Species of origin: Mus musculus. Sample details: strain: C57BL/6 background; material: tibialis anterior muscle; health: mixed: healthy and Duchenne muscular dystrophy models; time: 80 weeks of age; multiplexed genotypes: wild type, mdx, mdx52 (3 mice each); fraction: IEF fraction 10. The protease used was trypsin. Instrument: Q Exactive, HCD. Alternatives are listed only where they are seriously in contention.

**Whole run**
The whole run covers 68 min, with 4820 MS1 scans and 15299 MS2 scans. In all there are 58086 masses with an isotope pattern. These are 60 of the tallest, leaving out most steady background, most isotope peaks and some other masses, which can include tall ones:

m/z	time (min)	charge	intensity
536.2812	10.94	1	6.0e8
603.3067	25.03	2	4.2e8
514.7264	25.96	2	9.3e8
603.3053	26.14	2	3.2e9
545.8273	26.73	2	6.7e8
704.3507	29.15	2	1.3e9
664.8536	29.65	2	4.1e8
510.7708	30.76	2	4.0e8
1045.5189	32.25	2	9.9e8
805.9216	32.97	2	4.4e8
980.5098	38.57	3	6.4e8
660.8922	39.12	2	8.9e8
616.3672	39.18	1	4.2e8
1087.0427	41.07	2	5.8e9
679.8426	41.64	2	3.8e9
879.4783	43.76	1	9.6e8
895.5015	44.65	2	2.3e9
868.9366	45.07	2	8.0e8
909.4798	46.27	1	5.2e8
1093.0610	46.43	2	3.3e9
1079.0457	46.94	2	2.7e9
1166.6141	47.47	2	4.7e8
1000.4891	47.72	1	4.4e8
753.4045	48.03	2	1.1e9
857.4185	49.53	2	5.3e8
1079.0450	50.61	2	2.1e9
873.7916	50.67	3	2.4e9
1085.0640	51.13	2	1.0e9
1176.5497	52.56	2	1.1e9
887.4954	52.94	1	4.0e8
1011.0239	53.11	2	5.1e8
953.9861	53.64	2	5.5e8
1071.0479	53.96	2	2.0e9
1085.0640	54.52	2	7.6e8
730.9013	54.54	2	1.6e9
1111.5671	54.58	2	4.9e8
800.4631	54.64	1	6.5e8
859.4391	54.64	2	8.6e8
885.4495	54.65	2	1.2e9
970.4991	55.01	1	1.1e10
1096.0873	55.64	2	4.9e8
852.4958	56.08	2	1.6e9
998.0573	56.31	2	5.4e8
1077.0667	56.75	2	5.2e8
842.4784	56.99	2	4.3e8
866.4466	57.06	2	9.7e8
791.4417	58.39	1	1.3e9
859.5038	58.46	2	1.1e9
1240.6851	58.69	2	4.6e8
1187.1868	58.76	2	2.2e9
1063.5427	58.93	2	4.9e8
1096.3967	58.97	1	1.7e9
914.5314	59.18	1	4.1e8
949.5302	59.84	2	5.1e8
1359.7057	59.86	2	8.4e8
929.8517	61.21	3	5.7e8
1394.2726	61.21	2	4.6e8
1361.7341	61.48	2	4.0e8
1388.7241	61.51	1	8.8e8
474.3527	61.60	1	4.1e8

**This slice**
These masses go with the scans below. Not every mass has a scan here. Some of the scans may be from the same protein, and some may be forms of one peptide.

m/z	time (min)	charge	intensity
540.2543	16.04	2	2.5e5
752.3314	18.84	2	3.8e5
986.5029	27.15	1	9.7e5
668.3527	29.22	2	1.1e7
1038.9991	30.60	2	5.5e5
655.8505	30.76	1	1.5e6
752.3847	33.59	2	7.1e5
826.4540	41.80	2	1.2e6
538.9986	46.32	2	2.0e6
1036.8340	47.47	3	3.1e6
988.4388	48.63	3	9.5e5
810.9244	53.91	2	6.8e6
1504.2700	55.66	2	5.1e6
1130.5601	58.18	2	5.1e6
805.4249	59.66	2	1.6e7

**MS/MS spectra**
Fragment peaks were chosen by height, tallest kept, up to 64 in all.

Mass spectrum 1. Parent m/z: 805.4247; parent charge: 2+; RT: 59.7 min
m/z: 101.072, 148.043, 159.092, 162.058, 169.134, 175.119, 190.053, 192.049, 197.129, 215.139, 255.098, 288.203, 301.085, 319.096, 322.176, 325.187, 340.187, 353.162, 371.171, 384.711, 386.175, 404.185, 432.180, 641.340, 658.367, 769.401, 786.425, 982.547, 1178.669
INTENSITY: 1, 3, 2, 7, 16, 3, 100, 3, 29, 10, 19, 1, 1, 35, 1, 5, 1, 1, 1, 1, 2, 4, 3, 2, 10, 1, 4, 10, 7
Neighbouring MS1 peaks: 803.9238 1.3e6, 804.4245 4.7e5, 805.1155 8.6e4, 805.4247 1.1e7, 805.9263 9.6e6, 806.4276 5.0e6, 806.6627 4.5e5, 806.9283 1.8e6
Peak labels:
175.119  y1
288.203  y2
658.367  y5
786.425  y6
982.547  y8
1178.669  y10
190.053  b1
319.096  b2
432.180  b3
641.340  y5-17
769.401  y6-17
384.711  y6-18^2+
255.098  b2-64
301.085  b2-18
162.058  a1
404.185  a3
169.134  int. PV-28
197.129  int. PV
322.176  int. EIP-18
325.187  int. PVQ
340.187  int. EIP
353.162  int. PSW-18
371.171  int. PSW
101.072  imm(Q)
159.092  imm(W)
Plausible peptides:
* (+42.01)-M(+15.99)EIPVPVQPSWLR (very strong)
Protein: Heat shock protein beta-6 (Hspb6, Q5EBG6)

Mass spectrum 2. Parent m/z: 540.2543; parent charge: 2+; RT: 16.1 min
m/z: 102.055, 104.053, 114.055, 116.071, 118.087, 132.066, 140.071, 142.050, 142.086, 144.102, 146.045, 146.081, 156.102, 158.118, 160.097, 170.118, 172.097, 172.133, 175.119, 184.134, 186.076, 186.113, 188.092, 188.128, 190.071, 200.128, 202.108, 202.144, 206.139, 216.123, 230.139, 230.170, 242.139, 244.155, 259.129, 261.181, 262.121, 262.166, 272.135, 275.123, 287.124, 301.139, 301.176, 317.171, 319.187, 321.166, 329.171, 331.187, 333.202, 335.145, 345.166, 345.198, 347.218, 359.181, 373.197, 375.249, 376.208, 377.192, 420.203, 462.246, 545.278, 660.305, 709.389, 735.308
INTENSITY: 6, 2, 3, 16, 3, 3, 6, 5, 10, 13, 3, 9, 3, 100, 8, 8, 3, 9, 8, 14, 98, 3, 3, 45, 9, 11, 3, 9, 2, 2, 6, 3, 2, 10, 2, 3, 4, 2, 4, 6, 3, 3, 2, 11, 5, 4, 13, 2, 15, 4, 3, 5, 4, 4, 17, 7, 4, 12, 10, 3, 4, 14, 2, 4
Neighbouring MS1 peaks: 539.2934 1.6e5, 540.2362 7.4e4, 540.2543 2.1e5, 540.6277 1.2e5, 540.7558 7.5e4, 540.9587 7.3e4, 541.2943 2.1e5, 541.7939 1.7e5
Peak labels:
175.119  y1
420.203  y3
735.308  y6
345.198  b1
545.278  b3
660.305  b4
272.135  y2-17
102.055  imm(E)
104.053  imm(M)
230.170  whole tag
Plausible peptides:
* (+229.16)-DAEDMNR (strong)
Protein: Laminin subunit alpha-4 (Lama4, P97927)

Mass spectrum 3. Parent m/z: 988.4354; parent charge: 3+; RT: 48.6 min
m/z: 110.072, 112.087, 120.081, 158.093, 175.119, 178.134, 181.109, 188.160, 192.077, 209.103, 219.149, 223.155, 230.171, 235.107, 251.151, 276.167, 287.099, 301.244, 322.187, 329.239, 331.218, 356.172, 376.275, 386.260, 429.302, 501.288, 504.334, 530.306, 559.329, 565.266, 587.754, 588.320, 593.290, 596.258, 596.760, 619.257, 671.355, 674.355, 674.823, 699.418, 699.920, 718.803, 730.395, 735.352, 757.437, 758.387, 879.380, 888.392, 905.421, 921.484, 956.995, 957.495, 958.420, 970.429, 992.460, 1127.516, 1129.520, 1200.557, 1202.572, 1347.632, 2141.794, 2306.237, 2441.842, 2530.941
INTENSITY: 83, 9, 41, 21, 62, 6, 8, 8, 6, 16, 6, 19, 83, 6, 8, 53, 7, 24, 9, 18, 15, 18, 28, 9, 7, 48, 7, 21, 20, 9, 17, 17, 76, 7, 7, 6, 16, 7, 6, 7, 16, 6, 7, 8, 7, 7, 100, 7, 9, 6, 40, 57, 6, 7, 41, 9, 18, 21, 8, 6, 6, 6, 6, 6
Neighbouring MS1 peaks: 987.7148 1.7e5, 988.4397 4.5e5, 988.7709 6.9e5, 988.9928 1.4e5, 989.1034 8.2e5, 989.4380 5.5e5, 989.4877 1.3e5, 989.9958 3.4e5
Peak labels:
175.119  y1
276.167  y2
593.290  y5
879.380  y8
992.460  y9
1129.520  y10
565.266  y10^2+
1200.557  y11
1347.632  y12
329.239  b1
386.260  b2
501.288  b3
588.320  b4
735.352  b5
158.093  y1-17
671.355  b5-64
758.387  b6-64
905.421  b7-64
301.244  a1
181.109  int. AH-28
209.103  int. AH
223.155  int. HI-28
251.151  int. HI
287.099  int. GND
322.187  int. AHI
356.172  int. FAH
110.072  imm(H)
112.087  imm(R-17)
120.081  imm(F)
230.171  whole tag
Plausible peptides:
* (+229.16)-VGDSM(+15.99)SM(+15.99)GNDFDVFAHIGNDTSETR (very strong)
Protein: Protein-glutamine gamma-glutamyltransferase 2 (Tgm2, P21981)

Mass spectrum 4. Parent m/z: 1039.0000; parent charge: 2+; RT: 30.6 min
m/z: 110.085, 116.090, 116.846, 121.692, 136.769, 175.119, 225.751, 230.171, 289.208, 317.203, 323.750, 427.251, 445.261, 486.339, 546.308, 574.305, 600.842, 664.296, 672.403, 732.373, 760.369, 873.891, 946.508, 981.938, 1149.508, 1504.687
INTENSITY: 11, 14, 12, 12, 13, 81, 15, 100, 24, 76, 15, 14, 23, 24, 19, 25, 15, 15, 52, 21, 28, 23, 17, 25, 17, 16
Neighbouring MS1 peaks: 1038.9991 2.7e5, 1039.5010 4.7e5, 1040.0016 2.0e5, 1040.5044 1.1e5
Peak labels:
175.119  y1
486.339  y4
672.403  y6
317.203  b1
445.261  b2
574.305  b3
760.369  b5
427.251  b2-18
289.208  a1
546.308  a3
732.373  a5
230.171  whole tag
Plausible peptides:
* (+229.16)-SQEGENEEGSEGELVVR (strong)
Protein: Phosphatidylinositol 3,4,5-trisphosphate 5-phosphatase 1 (Inpp5d, Q9ES52)

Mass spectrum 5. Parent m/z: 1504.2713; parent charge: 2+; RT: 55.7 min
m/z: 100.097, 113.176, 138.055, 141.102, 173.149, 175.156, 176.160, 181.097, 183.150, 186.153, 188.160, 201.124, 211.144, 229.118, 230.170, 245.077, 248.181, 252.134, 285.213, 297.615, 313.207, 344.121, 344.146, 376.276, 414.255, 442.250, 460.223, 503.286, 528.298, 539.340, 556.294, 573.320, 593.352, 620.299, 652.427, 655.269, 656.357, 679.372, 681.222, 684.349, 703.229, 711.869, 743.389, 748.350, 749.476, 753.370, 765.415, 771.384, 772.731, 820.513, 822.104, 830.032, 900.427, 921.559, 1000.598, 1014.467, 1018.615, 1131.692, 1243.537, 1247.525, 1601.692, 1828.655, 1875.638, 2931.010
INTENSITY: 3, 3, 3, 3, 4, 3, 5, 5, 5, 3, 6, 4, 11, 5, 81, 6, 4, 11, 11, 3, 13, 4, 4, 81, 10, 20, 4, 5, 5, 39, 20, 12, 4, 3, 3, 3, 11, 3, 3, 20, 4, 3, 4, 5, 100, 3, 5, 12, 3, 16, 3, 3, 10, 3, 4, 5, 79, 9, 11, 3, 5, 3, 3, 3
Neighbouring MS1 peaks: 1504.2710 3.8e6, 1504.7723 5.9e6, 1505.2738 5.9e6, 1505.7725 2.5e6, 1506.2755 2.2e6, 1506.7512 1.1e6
Peak labels:
376.276  y1
539.340  y2
652.427  y3
749.476  y4
820.513  y5
921.559  y6
1018.615  y7
1131.692  y8
748.350  b4
1000.598  y7-18
442.250  b2-64
556.294  b3-64
684.349  b4-64
771.384  b5-64
900.427  b6-64
1014.467  b7-64
1243.537  b9-64
183.150  int. IP-28
201.124  int. DI-28
211.144  int. IP
229.118  int. DI
245.077  int. DE
344.121  int. NND
344.146  int. DID
230.170  whole tag
Plausible peptides:
* (+229.16)-M(+15.99)ENQSENNDIDEVIIPTAPLYK(+229.16) (strong)
Protein: Tumor susceptibility gene 101 protein (Tsg101, Q61187)

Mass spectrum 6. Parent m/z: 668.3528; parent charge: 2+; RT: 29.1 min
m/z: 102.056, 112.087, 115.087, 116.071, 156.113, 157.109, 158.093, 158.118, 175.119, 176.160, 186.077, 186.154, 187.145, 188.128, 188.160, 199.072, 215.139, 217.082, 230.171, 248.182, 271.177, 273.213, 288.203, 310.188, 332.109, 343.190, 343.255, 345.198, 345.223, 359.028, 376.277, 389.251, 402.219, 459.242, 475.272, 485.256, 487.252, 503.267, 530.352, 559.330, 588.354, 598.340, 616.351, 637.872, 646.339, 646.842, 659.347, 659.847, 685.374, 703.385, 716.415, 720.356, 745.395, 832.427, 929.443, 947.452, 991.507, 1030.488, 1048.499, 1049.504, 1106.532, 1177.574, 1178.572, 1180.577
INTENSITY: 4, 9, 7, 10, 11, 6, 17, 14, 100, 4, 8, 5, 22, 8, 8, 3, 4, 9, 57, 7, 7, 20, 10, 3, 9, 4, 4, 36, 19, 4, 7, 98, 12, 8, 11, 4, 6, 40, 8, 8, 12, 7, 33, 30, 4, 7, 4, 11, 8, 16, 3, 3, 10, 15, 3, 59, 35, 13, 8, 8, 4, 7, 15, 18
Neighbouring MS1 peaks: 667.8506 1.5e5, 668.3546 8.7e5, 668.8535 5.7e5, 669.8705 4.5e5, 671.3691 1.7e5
Peak labels:
175.119  y1
288.203  y2
389.251  y3
720.356  y6
991.507  y9
345.198  b1
402.219  b2
503.267  b3
616.351  b4
703.385  b5
832.427  b6
947.452  b7
1048.499  b8
157.109  y1-18
158.093  y1-17
271.177  y2-17
487.252  y4-17
485.256  b3-18
598.340  b4-18
685.374  b5-18
929.443  b7-18
1030.488  b8-18
475.272  a3
588.354  a4
659.347  precursor-18^2+
187.145  int. TI-28
199.072  int. SE-18
215.139  int. TI
217.082  int. SE
332.109  int. SED
102.056  imm(E)
112.087  imm(R-17)
230.171  whole tag
1049.504  b8 isotope
Plausible peptides:
* (+229.16)-DGTISEDTIR (very strong)
Protein: Tumor susceptibility gene 101 protein (Tsg101, Q61187)

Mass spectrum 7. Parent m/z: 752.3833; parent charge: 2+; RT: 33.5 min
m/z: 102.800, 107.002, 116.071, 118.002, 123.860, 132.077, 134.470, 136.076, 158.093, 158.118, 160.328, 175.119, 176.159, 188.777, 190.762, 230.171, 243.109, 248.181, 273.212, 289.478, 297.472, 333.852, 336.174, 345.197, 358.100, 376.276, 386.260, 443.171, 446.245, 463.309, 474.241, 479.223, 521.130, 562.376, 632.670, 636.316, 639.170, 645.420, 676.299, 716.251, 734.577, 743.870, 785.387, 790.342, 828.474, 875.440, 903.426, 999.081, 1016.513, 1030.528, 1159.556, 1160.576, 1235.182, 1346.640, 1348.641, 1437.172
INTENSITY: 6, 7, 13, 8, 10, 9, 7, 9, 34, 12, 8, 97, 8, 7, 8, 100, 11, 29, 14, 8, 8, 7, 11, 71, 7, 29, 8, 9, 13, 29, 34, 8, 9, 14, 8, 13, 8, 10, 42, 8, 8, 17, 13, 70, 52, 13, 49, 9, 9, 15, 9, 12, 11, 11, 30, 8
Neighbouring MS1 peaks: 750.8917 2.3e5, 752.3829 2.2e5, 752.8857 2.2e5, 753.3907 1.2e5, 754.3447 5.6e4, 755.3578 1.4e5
Peak labels:
175.119  y1
828.474  y7
1030.528  y9
345.197  b1
474.241  b2
676.299  b4
790.342  b5
903.426  b6
1016.513  b7
158.093  y1-17
446.245  a2
743.870  precursor-17^2+
243.109  int. NQ
230.171  whole tag
Plausible peptides:
* (+229.16)-DESDNLLNQAR (very strong)
Protein: Laminin subunit alpha-4 (Lama4, P97927)

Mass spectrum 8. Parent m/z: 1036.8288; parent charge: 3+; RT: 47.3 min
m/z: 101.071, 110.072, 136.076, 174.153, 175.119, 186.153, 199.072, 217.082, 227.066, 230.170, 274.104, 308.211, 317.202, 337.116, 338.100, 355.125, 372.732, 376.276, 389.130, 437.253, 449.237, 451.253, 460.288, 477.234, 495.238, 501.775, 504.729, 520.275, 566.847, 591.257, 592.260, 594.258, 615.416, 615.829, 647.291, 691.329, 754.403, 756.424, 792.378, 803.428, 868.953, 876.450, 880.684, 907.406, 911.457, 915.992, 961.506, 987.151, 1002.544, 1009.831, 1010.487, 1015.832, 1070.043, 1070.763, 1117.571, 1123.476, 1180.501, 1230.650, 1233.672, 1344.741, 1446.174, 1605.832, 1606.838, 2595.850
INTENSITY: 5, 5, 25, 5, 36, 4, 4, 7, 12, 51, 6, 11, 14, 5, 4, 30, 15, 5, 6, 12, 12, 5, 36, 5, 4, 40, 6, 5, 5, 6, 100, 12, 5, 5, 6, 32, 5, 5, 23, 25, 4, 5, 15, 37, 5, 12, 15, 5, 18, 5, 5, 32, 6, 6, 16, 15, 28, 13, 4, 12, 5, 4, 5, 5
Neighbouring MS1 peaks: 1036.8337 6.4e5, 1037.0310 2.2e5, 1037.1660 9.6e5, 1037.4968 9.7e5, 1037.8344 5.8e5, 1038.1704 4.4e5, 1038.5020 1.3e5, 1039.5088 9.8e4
Peak labels:
175.119  y1
317.202  b1
477.234  b2
592.260  b3
691.329  b4
792.378  b5
907.406  b6
1123.476  b8
1180.501  b9
615.416  y3-64
1002.544  y6-64
1117.571  y7-64
1230.650  y8-64
449.237  a2
274.104  int. TDG
389.130  int. DTDG
136.076  imm(Y)
230.170  whole tag
Plausible peptides:
* (+229.16)-SC(+57.02)DVTDTDGIASSYLIDEEEM(+15.99)K(+229.16)R (strong)
Protein: Myomesin-1 (Myom1, Q62234)

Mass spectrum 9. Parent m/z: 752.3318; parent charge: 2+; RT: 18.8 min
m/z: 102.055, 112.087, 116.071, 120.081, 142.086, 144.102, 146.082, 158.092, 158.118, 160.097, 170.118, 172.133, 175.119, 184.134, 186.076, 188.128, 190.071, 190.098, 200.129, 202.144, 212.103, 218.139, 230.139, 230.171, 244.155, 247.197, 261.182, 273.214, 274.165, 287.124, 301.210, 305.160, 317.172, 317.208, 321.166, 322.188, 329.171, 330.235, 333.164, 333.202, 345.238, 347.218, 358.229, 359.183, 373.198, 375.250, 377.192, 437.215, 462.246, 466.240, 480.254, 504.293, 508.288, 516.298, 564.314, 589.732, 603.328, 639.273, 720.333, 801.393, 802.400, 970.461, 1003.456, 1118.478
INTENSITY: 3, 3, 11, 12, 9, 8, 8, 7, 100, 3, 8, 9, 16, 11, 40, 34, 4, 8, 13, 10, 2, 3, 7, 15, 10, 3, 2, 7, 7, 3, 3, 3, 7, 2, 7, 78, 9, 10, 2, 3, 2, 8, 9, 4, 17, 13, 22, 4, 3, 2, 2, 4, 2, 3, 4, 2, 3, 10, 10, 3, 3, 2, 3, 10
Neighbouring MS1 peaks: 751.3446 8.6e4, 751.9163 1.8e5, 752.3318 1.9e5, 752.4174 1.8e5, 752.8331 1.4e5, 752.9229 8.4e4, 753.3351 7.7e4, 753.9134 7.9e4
Peak labels:
175.119  y1
322.188  y2
437.215  y3
639.273  y5
358.229  b1
516.298  b3
603.328  b4
158.092  y1-17
305.160  y2-17
801.393  b6-64
1003.456  b8-64
1118.478  b9-64
330.235  a1
720.333  precursor-64^2+
112.087  imm(R-17)
120.081  imm(F)
230.171  whole tag
Plausible peptides:
* (+229.16)-QTGSM(+15.99)DSDDFR (very strong)
Protein: Actinin alpha 4 (Actn4, A0A1L1SV25)

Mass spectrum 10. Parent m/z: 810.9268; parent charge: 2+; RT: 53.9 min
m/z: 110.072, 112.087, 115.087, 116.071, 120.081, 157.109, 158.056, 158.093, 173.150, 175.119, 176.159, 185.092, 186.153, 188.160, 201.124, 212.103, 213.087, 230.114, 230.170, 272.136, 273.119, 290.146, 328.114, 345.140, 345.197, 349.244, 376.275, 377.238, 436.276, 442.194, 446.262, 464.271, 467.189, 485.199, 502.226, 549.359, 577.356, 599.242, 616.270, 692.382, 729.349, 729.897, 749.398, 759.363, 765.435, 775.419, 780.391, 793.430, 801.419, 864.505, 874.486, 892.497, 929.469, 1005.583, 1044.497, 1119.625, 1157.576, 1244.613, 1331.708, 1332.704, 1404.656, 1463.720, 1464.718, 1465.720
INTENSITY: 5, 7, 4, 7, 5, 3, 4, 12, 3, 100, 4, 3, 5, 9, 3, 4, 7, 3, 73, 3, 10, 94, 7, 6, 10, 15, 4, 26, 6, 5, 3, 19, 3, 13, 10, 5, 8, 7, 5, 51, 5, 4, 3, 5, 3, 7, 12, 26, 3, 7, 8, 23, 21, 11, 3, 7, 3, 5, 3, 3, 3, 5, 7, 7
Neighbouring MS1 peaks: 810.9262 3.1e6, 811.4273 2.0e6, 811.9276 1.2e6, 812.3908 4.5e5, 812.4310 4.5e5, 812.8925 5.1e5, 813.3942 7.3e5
Peak labels:
175.119  y1
290.146  y2
502.226  y4
616.270  y5
729.349  y6
929.469  y8
1044.497  y9
1157.576  y10
1244.613  y11
377.238  b1
464.271  b2
577.356  b3
692.382  b4
793.430  b5
892.497  b6
1005.583  b7
1119.625  b8
1331.708  b10
157.109  y1-18
158.093  y1-17
272.136  y2-18
273.119  y2-17
485.199  y4-17
599.242  y5-17
446.262  b2-18
775.419  b5-18
874.486  b6-18
349.244  a1
436.276  a2
549.359  a3
765.435  a5
864.505  a6
185.092  int. PD-28
201.124  int. SL
212.103  int. NP
213.087  int. PD
328.114  int. PDD
112.087  imm(R-17)
120.081  imm(F)
230.170  whole tag
1332.704  b10 isotope
Plausible peptides:
* (+229.16)-FSLDTVINPDDR (very strong)
Protein: Iron-sulfur cluster assembly 2 homolog, mitochondrial (Isca2, Q9DCB8)

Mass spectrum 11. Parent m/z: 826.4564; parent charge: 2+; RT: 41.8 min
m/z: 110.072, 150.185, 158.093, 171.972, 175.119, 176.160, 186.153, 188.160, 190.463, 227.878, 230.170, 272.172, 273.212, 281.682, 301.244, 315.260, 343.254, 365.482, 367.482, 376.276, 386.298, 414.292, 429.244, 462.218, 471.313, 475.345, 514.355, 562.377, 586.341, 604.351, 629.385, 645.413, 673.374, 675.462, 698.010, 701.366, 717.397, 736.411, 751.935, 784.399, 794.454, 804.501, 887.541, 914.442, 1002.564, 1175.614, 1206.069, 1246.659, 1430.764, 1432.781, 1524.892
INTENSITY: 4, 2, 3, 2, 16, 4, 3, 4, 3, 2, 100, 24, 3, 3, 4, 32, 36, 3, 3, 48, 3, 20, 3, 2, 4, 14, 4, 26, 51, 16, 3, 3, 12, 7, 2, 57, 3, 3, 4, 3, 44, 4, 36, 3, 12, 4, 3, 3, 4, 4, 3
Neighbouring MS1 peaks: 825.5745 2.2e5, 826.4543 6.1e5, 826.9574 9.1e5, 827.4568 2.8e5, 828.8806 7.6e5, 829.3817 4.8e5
Peak labels:
376.276  y1
475.345  y2
562.377  y3
675.462  y4
804.501  y5
343.254  b1
414.292  b2
471.313  b3
586.341  b4
701.366  b5
887.541  y6-64
1002.564  y7-64
784.399  b6-64
315.260  a1
386.298  a2
673.374  a5
794.454  precursor-64^2+
230.170  whole tag
Plausible peptides:
* (+229.16)-LAGDDM(+15.99)EISVK(+229.16) (very strong)
Protein: Calpain-1 catalytic subunit (Capn1, O35350)

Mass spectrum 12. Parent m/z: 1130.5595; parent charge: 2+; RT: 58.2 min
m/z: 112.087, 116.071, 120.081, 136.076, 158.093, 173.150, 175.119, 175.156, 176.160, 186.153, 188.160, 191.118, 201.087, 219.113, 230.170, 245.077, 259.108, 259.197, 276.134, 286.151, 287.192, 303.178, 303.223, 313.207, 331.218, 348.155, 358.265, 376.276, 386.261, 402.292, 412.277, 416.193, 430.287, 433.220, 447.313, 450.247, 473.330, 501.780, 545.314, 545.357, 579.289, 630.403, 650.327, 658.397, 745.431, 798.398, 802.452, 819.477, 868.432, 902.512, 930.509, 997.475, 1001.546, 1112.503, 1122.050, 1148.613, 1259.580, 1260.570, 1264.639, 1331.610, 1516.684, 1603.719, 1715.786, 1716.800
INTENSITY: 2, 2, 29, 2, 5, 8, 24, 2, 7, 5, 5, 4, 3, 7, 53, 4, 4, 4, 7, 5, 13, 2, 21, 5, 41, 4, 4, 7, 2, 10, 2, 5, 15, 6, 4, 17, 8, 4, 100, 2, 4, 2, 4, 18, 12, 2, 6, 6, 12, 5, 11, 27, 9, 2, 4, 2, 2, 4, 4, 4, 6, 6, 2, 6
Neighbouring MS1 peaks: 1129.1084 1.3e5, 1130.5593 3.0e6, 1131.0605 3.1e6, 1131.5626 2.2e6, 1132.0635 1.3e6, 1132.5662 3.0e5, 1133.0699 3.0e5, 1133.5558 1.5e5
Peak labels:
175.119  y1
303.178  y2
450.247  y3
579.289  y4
650.327  y5
868.432  y7
997.475  y8
1112.503  y9
1259.580  y10
331.218  b1
430.287  b2
545.314  b3
658.397  b4
745.431  b5
802.452  b6
930.509  b7
1001.546  b8
1148.613  b9
158.093  y1-17
286.151  y2-17
433.220  y3-17
412.277  b2-18
303.223  a1
402.292  a2
630.403  a4
902.512  a7
1122.050  precursor-17^2+
191.118  int. AF-28
201.087  int. EA
219.113  int. AF
245.077  int. DE
276.134  int. FQ
348.155  int. EAF
112.087  imm(R-17)
120.081  imm(F)
230.170  whole tag
Plausible peptides:
* (+229.16)-TVDLSGQAFDEAFAEFQR (very strong)
Protein: Myomesin-1 (Myom1, Q62234)

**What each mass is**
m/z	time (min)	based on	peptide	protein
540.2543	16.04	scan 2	(+229.16)-DAEDMNR	Lama4
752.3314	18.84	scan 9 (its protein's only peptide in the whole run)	(+229.16)-QTGSM(+15.99)DSDDFR	Actn4 (rests on one peptide)
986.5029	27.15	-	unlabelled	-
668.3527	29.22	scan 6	(+229.16)-DGTISEDTIR	Tsg101
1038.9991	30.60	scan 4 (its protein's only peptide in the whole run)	(+229.16)-SQEGENEEGSEGELVVR	Inpp5d (rests on one peptide)
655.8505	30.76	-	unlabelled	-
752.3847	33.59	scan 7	(+229.16)-DESDNLLNQAR	Lama4
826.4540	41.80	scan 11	(+229.16)-LAGDDM(+15.99)EISVK(+229.16)	Capn1
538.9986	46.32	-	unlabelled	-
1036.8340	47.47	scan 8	(+229.16)-SC(+57.02)DVTDTDGIASSYLIDEEEM(+15.99)K(+229.16)R	Myom1
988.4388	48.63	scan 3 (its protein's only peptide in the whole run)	(+229.16)-VGDSM(+15.99)SM(+15.99)GNDFDVFAHIGNDTSETR	Tgm2 (rests on one peptide)
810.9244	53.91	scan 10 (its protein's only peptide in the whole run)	(+229.16)-FSLDTVINPDDR	Isca2 (rests on one peptide)
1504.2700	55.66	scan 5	(+229.16)-M(+15.99)ENQSENNDIDEVIIPTAPLYK(+229.16)	Tsg101
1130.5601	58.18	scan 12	(+229.16)-TVDLSGQAFDEAFAEFQR	Myom1
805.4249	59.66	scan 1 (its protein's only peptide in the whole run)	(+42.01)-M(+15.99)EIPVPVQPSWLR	Hspb6 (rests on one peptide)

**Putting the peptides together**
- Scans 2 and 7: 2 peptides of Laminin subunit alpha-4 (Lama4, P97927). These scans cover residues 494-500 and 660-670 of its 1816 residues.
- Scans 5 and 6: 2 peptides of Tumor susceptibility gene 101 protein (Tsg101, Q61187). These scans cover residues 219-228 and 306-327 of its 391 residues.
- Scans 8 and 12: 2 peptides of Myomesin-1 (Myom1, Q62234). These scans cover residues 1191-1213 and 1525-1542 of its 1667 residues.